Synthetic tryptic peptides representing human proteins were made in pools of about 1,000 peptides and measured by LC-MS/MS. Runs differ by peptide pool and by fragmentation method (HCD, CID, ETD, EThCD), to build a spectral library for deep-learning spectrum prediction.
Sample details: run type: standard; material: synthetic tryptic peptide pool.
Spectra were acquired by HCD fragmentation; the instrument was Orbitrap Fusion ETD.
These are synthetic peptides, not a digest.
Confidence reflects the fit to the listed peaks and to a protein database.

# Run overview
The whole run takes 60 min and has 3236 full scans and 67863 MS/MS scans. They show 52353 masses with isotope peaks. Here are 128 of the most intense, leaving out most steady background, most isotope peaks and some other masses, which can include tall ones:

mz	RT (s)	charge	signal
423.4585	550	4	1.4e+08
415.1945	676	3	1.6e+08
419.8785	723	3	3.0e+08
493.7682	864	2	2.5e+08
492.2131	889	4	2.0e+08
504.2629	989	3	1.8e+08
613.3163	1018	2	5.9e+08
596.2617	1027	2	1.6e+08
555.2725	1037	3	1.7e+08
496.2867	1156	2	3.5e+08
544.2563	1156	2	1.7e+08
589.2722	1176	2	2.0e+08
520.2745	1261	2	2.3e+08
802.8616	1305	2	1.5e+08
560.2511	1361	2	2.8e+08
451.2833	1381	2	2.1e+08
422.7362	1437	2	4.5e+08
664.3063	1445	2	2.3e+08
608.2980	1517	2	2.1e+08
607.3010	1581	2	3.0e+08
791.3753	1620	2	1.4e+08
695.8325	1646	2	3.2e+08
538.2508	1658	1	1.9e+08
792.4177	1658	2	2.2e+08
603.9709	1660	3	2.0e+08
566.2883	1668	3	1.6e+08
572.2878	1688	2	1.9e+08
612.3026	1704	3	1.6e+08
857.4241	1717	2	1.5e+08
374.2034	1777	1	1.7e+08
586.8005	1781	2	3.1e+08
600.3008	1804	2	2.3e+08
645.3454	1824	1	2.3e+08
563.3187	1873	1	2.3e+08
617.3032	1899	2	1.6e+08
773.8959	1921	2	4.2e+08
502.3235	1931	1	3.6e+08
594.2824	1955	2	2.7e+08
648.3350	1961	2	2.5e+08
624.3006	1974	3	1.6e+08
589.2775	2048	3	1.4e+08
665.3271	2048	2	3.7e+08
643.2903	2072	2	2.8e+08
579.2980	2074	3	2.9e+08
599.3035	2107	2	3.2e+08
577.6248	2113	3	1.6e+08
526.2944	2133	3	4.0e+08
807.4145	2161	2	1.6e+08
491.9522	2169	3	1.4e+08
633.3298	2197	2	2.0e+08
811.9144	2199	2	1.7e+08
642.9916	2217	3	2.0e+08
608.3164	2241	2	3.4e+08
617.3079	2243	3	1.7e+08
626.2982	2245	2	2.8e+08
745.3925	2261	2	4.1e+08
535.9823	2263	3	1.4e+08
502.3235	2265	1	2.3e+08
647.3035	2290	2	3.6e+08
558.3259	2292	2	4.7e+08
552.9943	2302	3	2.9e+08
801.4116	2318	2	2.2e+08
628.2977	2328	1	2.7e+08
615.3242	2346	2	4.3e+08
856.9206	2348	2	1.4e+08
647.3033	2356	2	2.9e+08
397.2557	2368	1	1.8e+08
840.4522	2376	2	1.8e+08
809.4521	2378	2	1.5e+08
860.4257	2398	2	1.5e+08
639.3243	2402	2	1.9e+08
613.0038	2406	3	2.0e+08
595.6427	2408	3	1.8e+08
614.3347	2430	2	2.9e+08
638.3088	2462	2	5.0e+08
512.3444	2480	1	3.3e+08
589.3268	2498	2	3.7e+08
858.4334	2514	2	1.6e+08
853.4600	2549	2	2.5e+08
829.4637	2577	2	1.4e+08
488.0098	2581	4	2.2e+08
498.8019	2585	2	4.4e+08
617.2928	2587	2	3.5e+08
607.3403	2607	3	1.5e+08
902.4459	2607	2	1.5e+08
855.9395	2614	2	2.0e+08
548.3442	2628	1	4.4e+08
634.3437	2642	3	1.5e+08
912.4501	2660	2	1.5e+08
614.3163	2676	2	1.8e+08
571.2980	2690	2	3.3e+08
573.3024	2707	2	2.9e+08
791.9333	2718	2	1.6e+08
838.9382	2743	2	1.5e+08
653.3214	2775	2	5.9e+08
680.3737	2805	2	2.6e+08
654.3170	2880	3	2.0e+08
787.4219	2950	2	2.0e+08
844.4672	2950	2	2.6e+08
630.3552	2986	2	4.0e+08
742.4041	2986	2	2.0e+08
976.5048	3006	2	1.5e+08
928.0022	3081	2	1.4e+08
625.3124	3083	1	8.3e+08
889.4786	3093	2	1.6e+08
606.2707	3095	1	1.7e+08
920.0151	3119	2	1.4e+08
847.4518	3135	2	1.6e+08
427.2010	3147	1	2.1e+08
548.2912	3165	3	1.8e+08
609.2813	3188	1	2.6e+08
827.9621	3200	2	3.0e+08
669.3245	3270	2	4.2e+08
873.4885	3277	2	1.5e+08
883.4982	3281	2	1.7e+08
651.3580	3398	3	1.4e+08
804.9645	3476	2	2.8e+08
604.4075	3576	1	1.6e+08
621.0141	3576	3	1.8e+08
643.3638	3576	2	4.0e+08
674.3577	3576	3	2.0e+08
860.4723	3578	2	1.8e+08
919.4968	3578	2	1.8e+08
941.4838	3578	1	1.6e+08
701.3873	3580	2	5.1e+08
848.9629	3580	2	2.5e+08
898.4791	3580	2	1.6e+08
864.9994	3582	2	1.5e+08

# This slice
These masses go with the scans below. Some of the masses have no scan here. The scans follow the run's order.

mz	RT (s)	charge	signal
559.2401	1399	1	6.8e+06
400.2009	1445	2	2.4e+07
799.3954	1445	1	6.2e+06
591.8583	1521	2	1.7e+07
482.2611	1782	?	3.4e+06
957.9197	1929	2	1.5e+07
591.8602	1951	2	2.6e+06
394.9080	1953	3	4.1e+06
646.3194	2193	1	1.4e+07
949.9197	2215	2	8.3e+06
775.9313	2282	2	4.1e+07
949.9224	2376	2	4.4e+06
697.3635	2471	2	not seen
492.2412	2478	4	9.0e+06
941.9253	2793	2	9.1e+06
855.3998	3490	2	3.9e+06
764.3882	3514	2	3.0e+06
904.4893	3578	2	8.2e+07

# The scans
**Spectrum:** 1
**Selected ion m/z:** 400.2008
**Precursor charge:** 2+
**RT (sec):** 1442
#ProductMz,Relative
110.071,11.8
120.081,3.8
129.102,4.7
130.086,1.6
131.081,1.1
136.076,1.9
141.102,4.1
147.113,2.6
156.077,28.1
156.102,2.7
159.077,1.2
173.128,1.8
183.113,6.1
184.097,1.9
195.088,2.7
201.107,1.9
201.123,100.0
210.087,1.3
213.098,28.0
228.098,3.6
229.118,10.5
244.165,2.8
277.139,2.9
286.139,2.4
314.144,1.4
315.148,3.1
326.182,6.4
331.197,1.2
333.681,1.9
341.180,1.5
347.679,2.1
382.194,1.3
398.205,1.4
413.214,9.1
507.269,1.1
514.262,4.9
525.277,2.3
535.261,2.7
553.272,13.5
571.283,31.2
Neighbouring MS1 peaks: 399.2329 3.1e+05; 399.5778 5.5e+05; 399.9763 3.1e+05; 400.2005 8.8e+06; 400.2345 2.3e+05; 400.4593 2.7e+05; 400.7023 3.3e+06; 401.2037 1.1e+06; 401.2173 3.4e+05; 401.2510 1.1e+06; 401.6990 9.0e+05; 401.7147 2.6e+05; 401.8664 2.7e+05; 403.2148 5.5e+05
Suggested sequence: DLGTSLGH (99%)
Labelled peaks: imm. H at 110.071; int(GT-CO) at 131.081; y1 at 156.077; int(GT) at 159.077; y2-H2O at 195.088; a2 at 201.123; y2 at 213.098; b2 at 229.118; y6-H2O^2+ at 277.139; b3 at 286.139; y3 at 326.182; y7-H2O^2+ at 333.681; y4 at 413.214; y5 at 514.262; y6-H2O at 553.272; y6 at 571.283

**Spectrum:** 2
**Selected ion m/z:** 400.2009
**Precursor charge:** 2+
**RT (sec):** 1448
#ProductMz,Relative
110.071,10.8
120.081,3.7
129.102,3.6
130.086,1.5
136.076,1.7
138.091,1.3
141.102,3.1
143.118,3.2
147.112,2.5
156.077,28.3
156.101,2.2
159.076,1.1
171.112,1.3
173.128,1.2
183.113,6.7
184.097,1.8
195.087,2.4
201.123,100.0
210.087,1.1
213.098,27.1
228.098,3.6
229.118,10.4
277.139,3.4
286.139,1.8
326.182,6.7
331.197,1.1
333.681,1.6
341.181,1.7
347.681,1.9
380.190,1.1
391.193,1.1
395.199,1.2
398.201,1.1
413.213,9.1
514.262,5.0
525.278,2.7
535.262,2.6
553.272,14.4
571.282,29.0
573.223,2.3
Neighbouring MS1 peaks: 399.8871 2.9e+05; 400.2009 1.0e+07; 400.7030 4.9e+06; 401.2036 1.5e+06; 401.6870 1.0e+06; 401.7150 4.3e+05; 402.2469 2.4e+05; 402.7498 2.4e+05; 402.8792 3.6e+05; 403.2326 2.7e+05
Same precursor as scan 1 and at about the same time. The peaks in common include scan 1's b2, b3, y1, y2, y3, y4, y5 and y6.
Suggested sequence: DLGTSLGH (99%)
Labelled peaks: imm. H at 110.071; int(LG-CO) at 143.118; y1 at 156.077; int(GT) at 159.076; int(LG) at 171.112; y2-H2O at 195.087; a2 at 201.123; y2 at 213.098; b2 at 229.118; y6-H2O^2+ at 277.139; b3 at 286.139; y3 at 326.182; y7-H2O^2+ at 333.681; prec-H2O^2+ at 391.193; y4-H2O at 395.199; y4 at 413.213; y5 at 514.262; y6-H2O at 553.272; y6 at 571.282

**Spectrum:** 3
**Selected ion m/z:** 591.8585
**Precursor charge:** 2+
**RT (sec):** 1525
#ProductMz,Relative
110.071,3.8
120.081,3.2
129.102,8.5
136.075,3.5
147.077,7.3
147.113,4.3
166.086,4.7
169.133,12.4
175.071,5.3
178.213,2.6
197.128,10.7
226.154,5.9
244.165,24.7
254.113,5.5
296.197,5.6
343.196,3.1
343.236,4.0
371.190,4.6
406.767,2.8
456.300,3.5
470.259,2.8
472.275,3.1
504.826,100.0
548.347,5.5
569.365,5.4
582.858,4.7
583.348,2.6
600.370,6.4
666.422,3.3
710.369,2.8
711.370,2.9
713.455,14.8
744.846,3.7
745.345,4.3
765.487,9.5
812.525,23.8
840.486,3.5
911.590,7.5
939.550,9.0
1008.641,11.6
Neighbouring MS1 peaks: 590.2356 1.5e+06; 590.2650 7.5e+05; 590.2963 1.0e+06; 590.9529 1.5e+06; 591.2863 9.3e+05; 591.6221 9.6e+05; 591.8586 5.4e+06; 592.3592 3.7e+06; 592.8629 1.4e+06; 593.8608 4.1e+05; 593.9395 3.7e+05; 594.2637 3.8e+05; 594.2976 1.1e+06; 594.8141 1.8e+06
Suggested sequence: SSPVVLKEVPK (99%)
Labelled peaks: y1-H2O at 129.102; a2 at 147.077; y1 at 147.113; int(PV-CO) at 169.133; b2 at 175.071; int(PV) at 197.128; y2-H2O at 226.154; y2 at 244.165; b3-H2O at 254.113; int(PVV) at 296.197; a4 at 343.196; y3 at 343.236; b4 at 371.190; y7^2+ at 406.767; y8^2+ at 456.300; b5 at 470.259; y4 at 472.275; y9^2+ at 504.826; y10^2+ at 548.347; prec-H2O^2+ at 582.858; b6 at 583.348; y5 at 600.370; int(PVVLKE) at 666.422; y6 at 713.455; y7 at 812.525; b8 at 840.486; y8 at 911.590; b9 at 939.550; y9 at 1008.641

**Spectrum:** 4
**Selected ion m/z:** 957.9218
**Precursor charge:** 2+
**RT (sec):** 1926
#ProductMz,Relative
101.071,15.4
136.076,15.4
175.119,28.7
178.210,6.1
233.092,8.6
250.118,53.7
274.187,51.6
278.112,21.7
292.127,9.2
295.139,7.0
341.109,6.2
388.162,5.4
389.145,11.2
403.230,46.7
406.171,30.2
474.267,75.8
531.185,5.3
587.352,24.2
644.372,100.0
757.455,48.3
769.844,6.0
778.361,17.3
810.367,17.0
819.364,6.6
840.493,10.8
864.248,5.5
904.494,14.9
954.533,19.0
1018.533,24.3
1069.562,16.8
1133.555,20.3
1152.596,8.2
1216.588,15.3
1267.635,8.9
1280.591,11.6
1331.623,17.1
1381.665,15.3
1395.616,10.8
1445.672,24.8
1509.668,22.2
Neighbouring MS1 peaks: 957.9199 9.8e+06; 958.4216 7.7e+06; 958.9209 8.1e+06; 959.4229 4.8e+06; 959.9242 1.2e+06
Suggested sequence: NYQNDM[Oxidation]DNM[Oxidation]LGLAEVR (99%)
Labelled peaks: imm. Q at 101.071; imm. Y at 136.076; y1 at 175.119; a2 at 250.118; y2 at 274.187; b2 at 278.112; int(YQ) at 292.127; b3-H2O at 388.162; b3-NH3 at 389.145; y3 at 403.230; b3 at 406.171; y4 at 474.267; y5 at 587.352; y6 at 644.372; y7 at 757.455; y14-H2O^2+ at 810.367; y14^2+ at 819.364; y8-CH4SO at 840.493; y8 at 904.494; y9-CH4SO at 954.533; y9 at 1018.533; y10-CH4SO at 1069.562; y10 at 1133.555; y11-CH4SO at 1216.588; y11 at 1280.591; y12-CH4SO at 1331.623; y12 at 1395.616; y13-CH4SO at 1445.672; y13 at 1509.668

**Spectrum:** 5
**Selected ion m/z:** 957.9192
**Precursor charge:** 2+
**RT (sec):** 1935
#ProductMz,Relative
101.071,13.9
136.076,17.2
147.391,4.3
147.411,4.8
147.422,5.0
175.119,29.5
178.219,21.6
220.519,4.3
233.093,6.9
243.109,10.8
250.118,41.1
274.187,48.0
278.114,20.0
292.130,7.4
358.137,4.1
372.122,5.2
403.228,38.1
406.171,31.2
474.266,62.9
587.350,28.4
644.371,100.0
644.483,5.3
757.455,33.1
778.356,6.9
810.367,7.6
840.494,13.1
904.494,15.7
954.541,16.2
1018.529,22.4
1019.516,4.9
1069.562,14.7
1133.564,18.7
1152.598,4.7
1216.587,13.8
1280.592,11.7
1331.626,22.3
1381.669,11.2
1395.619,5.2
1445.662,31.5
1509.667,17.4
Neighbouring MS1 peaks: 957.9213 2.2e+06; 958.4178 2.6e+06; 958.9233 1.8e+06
The same precursor as scan 4 and at about the same time. Shared peaks include that scan's y6, y7, y8, y9, y10, y11, y12 and y13.
Suggested sequence: NYQNDM[Oxidation]DNM[Oxidation]LGLAEVR (99%)
Labelled peaks: imm. Q at 101.071; imm. Y at 136.076; y1 at 175.119; int(QN) at 243.109; a2 at 250.118; y2 at 274.187; b2 at 278.114; int(YQ) at 292.130; int(QND) at 358.137; y3 at 403.228; b3 at 406.171; y4 at 474.266; y5 at 587.350; y6 at 644.371; y7 at 757.455; y14-H2O^2+ at 810.367; y8-CH4SO at 840.494; y8 at 904.494; y9-CH4SO at 954.541; y9 at 1018.529; y9 iso1 at 1019.516; y10-CH4SO at 1069.562; y10 at 1133.564; y11-CH4SO at 1216.587; y11 at 1280.592; y12-CH4SO at 1331.626; y12 at 1395.619; y13-CH4SO at 1445.662; y13 at 1509.667

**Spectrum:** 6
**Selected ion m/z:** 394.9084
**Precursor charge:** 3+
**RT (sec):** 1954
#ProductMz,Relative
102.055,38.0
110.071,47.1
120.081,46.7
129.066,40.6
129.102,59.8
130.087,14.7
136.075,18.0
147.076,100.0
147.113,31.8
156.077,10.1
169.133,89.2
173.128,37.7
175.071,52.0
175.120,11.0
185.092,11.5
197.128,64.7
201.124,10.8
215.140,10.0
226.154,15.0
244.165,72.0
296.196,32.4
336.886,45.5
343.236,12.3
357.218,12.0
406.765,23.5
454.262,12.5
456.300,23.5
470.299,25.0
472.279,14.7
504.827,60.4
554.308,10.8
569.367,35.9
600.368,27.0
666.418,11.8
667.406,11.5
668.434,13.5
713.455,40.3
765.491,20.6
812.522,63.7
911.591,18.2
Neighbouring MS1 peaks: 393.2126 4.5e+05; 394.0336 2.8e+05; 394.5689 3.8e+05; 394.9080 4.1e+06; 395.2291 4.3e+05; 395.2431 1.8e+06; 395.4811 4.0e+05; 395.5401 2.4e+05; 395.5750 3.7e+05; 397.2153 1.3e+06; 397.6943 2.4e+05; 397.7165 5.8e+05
Same neutral mass as scan 3, in a different charge state, but 7 min later. Recurring here: scan 3's y4, y5, y6, y7, y7^2+, y8, y8^2+ and y9^2+.
Suggested sequence: SSPVVLKEVPK (99%)
Labelled peaks: imm. E at 102.055; y1-H2O at 129.102; y1-NH3 at 130.087; a2 at 147.076; y1 at 147.113; int(PV-CO) at 169.133; b2 at 175.071; int(SP) at 185.092; int(PV) at 197.128; y2-H2O at 226.154; y2 at 244.165; int(PVV) at 296.196; y9^3+ at 336.886; y3 at 343.236; int(KEV) at 357.218; y7^2+ at 406.765; y4-H2O at 454.262; y8^2+ at 456.300; int(VLKE) at 470.299; y4 at 472.279; y9^2+ at 504.827; y5 at 600.368; int(PVVLKE) at 666.418; y6 at 713.455; y7 at 812.522; y8 at 911.591

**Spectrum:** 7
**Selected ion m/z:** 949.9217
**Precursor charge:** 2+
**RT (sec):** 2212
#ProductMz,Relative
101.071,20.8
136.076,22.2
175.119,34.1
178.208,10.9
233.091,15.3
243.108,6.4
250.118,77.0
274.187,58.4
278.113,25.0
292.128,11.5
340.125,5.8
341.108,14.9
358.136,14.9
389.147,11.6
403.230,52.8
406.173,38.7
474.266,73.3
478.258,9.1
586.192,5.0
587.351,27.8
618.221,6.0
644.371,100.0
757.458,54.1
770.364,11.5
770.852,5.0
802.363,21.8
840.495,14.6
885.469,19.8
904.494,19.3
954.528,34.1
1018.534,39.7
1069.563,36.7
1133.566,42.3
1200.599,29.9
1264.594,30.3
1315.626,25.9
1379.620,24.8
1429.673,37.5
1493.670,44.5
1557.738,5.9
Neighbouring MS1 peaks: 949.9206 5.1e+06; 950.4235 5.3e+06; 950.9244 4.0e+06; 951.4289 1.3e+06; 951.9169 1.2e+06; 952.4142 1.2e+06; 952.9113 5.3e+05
Against scan 5, this peptide measures about 16.00 Da lighter. The peaks in common include that scan's y3, y4, y5, y6, y7, y8, y9 and y10. Moved by the same mass: scan 5's y11 to 1264.594, y12 to 1379.620, y13 to 1493.670.
Suggested sequence: NYQNDMDNM[Oxidation]LGLAEVR (99%)
Labelled peaks: imm. Q at 101.071; imm. Y at 136.076; y1 at 175.119; int(QN) at 243.108; a2 at 250.118; y2 at 274.187; b2 at 278.113; int(YQ) at 292.128; int(QND) at 358.136; b3-NH3 at 389.147; y3 at 403.230; b3 at 406.173; y4 at 474.266; y5 at 587.351; y6 at 644.371; y7 at 757.458; y14-H2O^2+ at 802.363; y8-CH4SO at 840.495; y8 at 904.494; y9-CH4SO at 954.528; y9 at 1018.534; y10-CH4SO at 1069.563; y10 at 1133.566; y11-CH4SO at 1200.599; y11 at 1264.594; y12-CH4SO at 1315.626; y12 at 1379.620; y13-CH4SO at 1429.673; y13 at 1493.670; y14-CH4SO at 1557.738

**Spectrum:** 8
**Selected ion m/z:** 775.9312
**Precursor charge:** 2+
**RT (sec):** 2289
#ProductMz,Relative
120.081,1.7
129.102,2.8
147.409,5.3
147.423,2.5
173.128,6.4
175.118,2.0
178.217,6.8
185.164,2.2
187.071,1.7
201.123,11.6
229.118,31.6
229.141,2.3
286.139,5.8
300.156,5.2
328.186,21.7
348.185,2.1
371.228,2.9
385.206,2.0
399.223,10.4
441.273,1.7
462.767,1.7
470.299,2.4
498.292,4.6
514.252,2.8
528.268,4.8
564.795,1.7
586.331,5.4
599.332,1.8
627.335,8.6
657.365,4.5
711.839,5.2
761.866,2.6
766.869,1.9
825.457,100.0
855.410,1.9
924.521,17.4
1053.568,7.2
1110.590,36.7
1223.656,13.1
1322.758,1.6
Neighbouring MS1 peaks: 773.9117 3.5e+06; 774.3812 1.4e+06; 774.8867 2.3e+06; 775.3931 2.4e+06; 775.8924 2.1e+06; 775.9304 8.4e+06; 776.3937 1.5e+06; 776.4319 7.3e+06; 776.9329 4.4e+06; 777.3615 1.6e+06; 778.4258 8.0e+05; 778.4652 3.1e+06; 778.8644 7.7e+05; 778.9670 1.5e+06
Suggested sequence: VEVLGEVPAAGGSPLR (99%)
Labelled peaks: y1 at 175.118; int(GE) at 187.071; a2 at 201.123; b2 at 229.118; int(GEV) at 286.139; int(LGE) at 300.156; b3 at 328.186; int(EVLG) at 399.223; b4 at 441.273; y10^2+ at 462.767; a5 at 470.299; b5 at 498.292; y6 at 586.331; a6 at 599.332; b6 at 627.335; y7 at 657.365; y9 at 825.457; y10 at 924.521; y11 at 1053.568; y12 at 1110.590; y13 at 1223.656; y14 at 1322.758

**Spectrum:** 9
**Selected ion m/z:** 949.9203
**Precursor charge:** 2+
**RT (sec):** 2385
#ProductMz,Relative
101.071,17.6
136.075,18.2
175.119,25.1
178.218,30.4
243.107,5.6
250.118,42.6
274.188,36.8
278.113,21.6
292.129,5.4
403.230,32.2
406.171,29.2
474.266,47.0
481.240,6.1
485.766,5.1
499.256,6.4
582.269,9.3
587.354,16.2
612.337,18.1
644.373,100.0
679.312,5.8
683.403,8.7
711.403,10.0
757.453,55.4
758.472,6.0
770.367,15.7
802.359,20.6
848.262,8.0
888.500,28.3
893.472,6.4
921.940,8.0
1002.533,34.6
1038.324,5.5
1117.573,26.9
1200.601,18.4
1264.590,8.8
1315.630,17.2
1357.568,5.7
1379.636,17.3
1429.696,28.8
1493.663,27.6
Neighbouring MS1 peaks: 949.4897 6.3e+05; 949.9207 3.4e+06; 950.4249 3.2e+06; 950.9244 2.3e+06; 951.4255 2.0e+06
The same precursor as scan 7, but 3 min later. A modification may sit on another residue here, which would move the fragments between the two sites. Recurring here: that scan's y3, y4, y5, y6, y7, y11, y12 and y13.
Suggested sequence: NYQNDM[Oxidation]DNMLGLAEVR (99%)
Labelled peaks: imm. Q at 101.071; imm. Y at 136.075; y1 at 175.119; int(QN) at 243.107; a2 at 250.118; y2 at 274.188; b2 at 278.113; int(YQ) at 292.129; y3 at 403.230; b3 at 406.171; y4 at 474.266; y5 at 587.354; y6 at 644.373; y7 at 757.453; y14-H2O^2+ at 802.359; y8 at 888.500; y9 at 1002.533; y10 at 1117.573; y11-CH4SO at 1200.601; y11 at 1264.590; y12-CH4SO at 1315.630; y12 at 1379.636; y13 at 1493.663

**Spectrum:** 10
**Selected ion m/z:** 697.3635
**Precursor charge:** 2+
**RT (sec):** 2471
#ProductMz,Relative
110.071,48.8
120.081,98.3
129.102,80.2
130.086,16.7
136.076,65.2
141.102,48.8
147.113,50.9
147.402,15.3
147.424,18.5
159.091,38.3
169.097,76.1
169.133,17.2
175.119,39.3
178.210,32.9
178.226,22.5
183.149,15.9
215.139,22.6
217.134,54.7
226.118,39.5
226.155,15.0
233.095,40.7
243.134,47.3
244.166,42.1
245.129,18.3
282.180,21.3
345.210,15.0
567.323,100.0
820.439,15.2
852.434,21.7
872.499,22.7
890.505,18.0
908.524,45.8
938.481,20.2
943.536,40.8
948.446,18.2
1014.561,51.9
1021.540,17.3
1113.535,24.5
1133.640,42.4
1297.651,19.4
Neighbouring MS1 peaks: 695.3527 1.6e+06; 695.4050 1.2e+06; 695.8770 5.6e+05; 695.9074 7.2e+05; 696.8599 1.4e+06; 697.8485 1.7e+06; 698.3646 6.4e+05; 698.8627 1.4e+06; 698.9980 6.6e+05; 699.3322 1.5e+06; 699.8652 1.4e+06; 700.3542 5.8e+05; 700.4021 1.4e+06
Suggested sequence: unassigned

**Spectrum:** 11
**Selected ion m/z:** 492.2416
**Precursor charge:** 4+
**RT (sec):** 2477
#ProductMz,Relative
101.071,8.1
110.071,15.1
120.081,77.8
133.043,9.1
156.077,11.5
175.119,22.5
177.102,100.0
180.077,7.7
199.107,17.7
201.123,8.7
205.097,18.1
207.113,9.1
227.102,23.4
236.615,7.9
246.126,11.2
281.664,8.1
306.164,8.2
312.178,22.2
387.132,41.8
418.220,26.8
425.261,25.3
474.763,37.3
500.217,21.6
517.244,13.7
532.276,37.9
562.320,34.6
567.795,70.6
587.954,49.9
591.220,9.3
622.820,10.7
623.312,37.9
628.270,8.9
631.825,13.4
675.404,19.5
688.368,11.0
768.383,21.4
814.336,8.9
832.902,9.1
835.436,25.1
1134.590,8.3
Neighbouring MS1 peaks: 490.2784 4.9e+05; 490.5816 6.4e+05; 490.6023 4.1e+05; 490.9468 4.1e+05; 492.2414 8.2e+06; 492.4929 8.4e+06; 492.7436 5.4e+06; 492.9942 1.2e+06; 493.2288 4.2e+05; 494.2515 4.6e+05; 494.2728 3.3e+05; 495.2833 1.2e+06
Suggested sequence: GFPEC[Carbamidomethyl]LQADIC[Carbamidomethyl]LHLHR (99%)
Labelled peaks: imm. Q at 101.071; imm. H at 110.071; imm. F at 120.081; imm. C(cam) at 133.043; y1 at 175.119; a2 at 177.102; int(PE-CO) at 199.107; b2 at 205.097; int(PE) at 227.102; y4^2+ at 281.664; y2 at 312.178; int(PEC[Carbamidomethyl]) at 387.132; y6^2+ at 418.220; y3 at 425.261; y7^2+ at 474.763; int(PEC[Carbamidomethyl]L) at 500.217; y8^2+ at 532.276; y4 at 562.320; y9^2+ at 567.795; y14^3+ at 587.954; b5 at 591.220; y10-H2O^2+ at 622.820; y10-NH3^2+ at 623.312; int(PEC[Carbamidomethyl]LQ) at 628.270; y10^2+ at 631.825; y5 at 675.404; y11^2+ at 688.368; y12^2+ at 768.383; y13^2+ at 832.902; y6 at 835.436; y9 at 1134.590

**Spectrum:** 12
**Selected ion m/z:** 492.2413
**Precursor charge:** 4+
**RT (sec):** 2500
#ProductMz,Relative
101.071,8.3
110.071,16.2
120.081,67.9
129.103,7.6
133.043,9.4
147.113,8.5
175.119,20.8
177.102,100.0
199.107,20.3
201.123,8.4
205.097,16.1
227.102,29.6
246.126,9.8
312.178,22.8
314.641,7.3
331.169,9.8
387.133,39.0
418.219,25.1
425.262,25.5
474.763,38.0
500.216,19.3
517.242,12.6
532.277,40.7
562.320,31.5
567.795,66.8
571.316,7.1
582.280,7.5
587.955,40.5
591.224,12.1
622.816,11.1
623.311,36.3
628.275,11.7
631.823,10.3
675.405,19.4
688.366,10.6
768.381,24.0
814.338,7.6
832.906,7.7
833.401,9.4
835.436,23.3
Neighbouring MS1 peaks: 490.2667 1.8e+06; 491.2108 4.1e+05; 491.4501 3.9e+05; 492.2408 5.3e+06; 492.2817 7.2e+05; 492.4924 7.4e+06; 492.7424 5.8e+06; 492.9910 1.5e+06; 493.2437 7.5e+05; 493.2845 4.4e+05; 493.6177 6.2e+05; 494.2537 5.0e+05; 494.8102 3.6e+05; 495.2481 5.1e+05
Same precursor as scan 11 and at about the same time. The peaks in common include that scan's y7^2+, y8^2+, y9^2+, y10^2+, y11^2+, y12^2+, y13^2+ and y14^3+.
Suggested sequence: GFPEC[Carbamidomethyl]LQADIC[Carbamidomethyl]LHLHR (99%)
Labelled peaks: imm. Q at 101.071; imm. H at 110.071; imm. F at 120.081; imm. C(cam) at 133.043; y1 at 175.119; a2 at 177.102; int(PE-CO) at 199.107; b2 at 205.097; int(PE) at 227.102; y2 at 312.178; int(PEC[Carbamidomethyl]) at 387.133; y6^2+ at 418.219; y3 at 425.262; y7^2+ at 474.763; int(PEC[Carbamidomethyl]L) at 500.216; y8^2+ at 532.277; y4 at 562.320; y9^2+ at 567.795; y14^3+ at 587.955; b5 at 591.224; y10-H2O^2+ at 622.816; y10-NH3^2+ at 623.311; int(PEC[Carbamidomethyl]LQ) at 628.275; y10^2+ at 631.823; y5 at 675.405; y11^2+ at 688.366; y12^2+ at 768.381; y13^2+ at 832.906; y13^2+ iso1 at 833.401; y6 at 835.436

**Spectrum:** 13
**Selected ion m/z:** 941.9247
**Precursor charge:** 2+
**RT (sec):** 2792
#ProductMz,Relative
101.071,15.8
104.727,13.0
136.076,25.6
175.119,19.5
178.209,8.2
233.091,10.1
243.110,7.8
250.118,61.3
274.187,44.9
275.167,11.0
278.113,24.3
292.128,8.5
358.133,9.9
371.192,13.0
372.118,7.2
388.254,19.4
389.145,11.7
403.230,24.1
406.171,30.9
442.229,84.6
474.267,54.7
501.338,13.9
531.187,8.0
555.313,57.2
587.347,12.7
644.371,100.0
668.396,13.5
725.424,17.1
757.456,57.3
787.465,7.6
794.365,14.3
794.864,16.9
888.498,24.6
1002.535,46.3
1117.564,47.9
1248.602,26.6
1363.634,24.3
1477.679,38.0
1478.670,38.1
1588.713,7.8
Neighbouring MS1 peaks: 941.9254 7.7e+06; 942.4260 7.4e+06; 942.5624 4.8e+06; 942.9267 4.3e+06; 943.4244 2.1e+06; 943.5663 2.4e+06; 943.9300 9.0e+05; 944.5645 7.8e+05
Against scan 9, the neutral mass is about 15.99 Da lighter. Recurring here: that scan's y3, y4, y5, y6, y7, y8, y9 and y10. Shifted by that mass: that scan's y11 to 1248.602, y12 to 1363.634, y13 to 1477.679.
Suggested sequence: NYQNDMDNMLGLAEVR (99%)
Labelled peaks: imm. Q at 101.071; imm. Y at 136.076; y1 at 175.119; int(QN) at 243.110; a2 at 250.118; y2 at 274.187; b2 at 278.113; int(YQ) at 292.128; int(QND) at 358.133; int(GLAE) at 371.192; b3-NH3 at 389.145; y3 at 403.230; b3 at 406.171; y4 at 474.267; y5 at 587.347; y6 at 644.371; y7 at 757.456; y14-H2O^2+ at 794.365; y14-NH3^2+ at 794.864; y8 at 888.498; y9 at 1002.535; y10 at 1117.564; y11 at 1248.602; y12 at 1363.634; y13 at 1477.679; y13 iso1 at 1478.670; y14-NH3 at 1588.713

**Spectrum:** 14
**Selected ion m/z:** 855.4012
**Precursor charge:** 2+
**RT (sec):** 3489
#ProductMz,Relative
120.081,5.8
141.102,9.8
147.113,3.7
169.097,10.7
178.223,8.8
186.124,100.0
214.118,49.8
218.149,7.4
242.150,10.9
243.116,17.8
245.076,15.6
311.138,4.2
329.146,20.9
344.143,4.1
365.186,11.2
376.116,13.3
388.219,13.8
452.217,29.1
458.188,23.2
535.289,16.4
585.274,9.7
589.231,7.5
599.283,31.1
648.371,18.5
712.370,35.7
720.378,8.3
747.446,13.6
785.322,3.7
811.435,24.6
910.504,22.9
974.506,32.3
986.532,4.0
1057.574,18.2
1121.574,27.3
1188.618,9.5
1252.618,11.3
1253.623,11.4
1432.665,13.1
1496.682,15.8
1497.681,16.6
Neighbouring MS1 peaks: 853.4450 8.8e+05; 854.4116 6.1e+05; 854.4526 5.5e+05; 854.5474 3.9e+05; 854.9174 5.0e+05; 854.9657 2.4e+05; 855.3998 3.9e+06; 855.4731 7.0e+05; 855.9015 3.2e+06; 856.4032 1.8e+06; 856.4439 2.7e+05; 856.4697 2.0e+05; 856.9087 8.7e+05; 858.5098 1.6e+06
Suggested sequence: NVDEMFYVLFSM[Oxidation]AK (99%)
Labelled peaks: imm. F at 120.081; y1 at 147.113; a2 at 186.124; b2 at 214.118; y2 at 218.149; int(DE) at 245.076; b3-H2O at 311.138; b3 at 329.146; int(VDE) at 344.143; y3 at 365.186; int(DEM) at 376.116; y4-CH4SO at 388.219; y4 at 452.217; b4 at 458.188; y5-CH4SO at 535.289; b5 at 589.231; y5 at 599.283; y6-CH4SO at 648.371; y6 at 712.370; y7-CH4SO at 747.446; y7 at 811.435; y8-CH4SO at 910.504; y8 at 974.506; y9-CH4SO at 1057.574; y9 at 1121.574; y10-CH4SO at 1188.618; y10 at 1252.618; y10 iso1 at 1253.623; y12-CH4SO at 1432.665; y12 at 1496.682; y12 iso1 at 1497.681

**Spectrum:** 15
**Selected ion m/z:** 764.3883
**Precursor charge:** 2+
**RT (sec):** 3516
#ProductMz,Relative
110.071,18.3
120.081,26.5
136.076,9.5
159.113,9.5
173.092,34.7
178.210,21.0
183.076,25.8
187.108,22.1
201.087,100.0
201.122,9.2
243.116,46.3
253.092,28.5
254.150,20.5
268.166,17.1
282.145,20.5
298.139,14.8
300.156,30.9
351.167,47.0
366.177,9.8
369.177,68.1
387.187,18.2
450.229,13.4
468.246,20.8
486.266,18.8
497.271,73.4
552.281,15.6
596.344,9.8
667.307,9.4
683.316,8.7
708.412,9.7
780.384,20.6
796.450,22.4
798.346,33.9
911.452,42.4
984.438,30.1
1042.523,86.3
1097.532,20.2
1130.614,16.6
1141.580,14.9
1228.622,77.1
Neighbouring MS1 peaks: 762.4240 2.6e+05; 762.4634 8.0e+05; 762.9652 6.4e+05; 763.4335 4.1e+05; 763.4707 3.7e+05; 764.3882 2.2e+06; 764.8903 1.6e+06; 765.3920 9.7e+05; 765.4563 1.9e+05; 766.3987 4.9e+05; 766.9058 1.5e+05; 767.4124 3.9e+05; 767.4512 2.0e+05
Suggested sequence: EAVSVMDSLVHDIL (99%)
Labelled peaks: imm. H at 110.071; int(VS-CO) at 159.113; a2 at 173.092; b2-H2O at 183.076; int(VS) at 187.108; b2 at 201.087; int(SL) at 201.122; int(HD) at 253.092; b3-H2O at 282.145; b3 at 300.156; int(HDI) at 366.177; b4-H2O at 369.177; b4 at 387.187; b5-H2O at 468.246; b5 at 486.266; y4 at 497.271; y5 at 596.344; y7 at 796.450; y9 at 1042.523; y10 at 1141.580; y11 at 1228.622

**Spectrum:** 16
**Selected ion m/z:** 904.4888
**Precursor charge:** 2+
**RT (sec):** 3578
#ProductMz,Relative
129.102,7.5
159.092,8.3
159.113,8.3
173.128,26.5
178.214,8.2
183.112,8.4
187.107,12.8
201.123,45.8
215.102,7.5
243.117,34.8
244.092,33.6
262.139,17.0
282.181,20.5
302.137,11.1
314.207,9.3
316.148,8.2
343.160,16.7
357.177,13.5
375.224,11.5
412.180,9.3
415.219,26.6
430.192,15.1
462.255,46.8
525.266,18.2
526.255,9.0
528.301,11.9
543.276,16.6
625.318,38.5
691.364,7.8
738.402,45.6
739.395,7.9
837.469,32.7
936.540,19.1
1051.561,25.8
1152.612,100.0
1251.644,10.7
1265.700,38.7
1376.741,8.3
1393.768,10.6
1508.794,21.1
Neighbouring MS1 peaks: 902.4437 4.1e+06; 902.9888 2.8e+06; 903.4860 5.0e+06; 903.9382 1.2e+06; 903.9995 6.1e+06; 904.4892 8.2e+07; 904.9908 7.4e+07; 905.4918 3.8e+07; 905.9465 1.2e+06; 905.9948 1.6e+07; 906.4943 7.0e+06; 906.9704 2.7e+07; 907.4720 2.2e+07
Suggested sequence: ISVDQITDVVLYSLDK (99%)
Labelled peaks: y1-H2O at 129.102; int(SV-CO) at 159.113; a2 at 173.128; b2-H2O at 183.112; int(SV) at 187.107; b2 at 201.123; int(VD) at 215.102; int(DQ) at 244.092; y2 at 262.139; b3-H2O at 282.181; int(SVD) at 302.137; int(TDV) at 316.148; int(VDQ) at 343.160; int(DQI) at 357.177; y3 at 375.224; b4 at 415.219; int(SVDQ) at 430.192; y4 at 462.255; b5-H2O at 525.266; b5-NH3 at 526.255; b5 at 543.276; y5 at 625.318; y6 at 738.402; b7-H2O at 739.395; y7 at 837.469; y8 at 936.540; y9 at 1051.561; y10 at 1152.612; y11 at 1265.700; y12-NH3 at 1376.741; y12 at 1393.768; y13 at 1508.794

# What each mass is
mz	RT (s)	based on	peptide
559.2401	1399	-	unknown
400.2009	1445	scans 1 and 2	DLGTSLGH
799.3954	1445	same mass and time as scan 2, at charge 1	DLGTSLGH
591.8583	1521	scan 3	SSPVVLKEVPK
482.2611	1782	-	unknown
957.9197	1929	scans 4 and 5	NYQNDM[Oxidation]DNM[Oxidation]LGLAEVR
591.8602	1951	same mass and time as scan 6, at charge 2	SSPVVLKEVPK
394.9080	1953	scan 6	SSPVVLKEVPK
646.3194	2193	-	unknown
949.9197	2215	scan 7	NYQNDMDNM[Oxidation]LGLAEVR
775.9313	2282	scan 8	VEVLGEVPAAGGSPLR
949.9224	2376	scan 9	NYQNDM[Oxidation]DNMLGLAEVR
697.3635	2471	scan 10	unknown
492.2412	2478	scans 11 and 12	GFPEC[Carbamidomethyl]LQADIC[Carbamidomethyl]LHLHR
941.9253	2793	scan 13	NYQNDMDNMLGLAEVR
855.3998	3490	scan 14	NVDEMFYVLFSM[Oxidation]AK
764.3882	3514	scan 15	EAVSVMDSLVHDIL
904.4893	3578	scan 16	ISVDQITDVVLYSLDK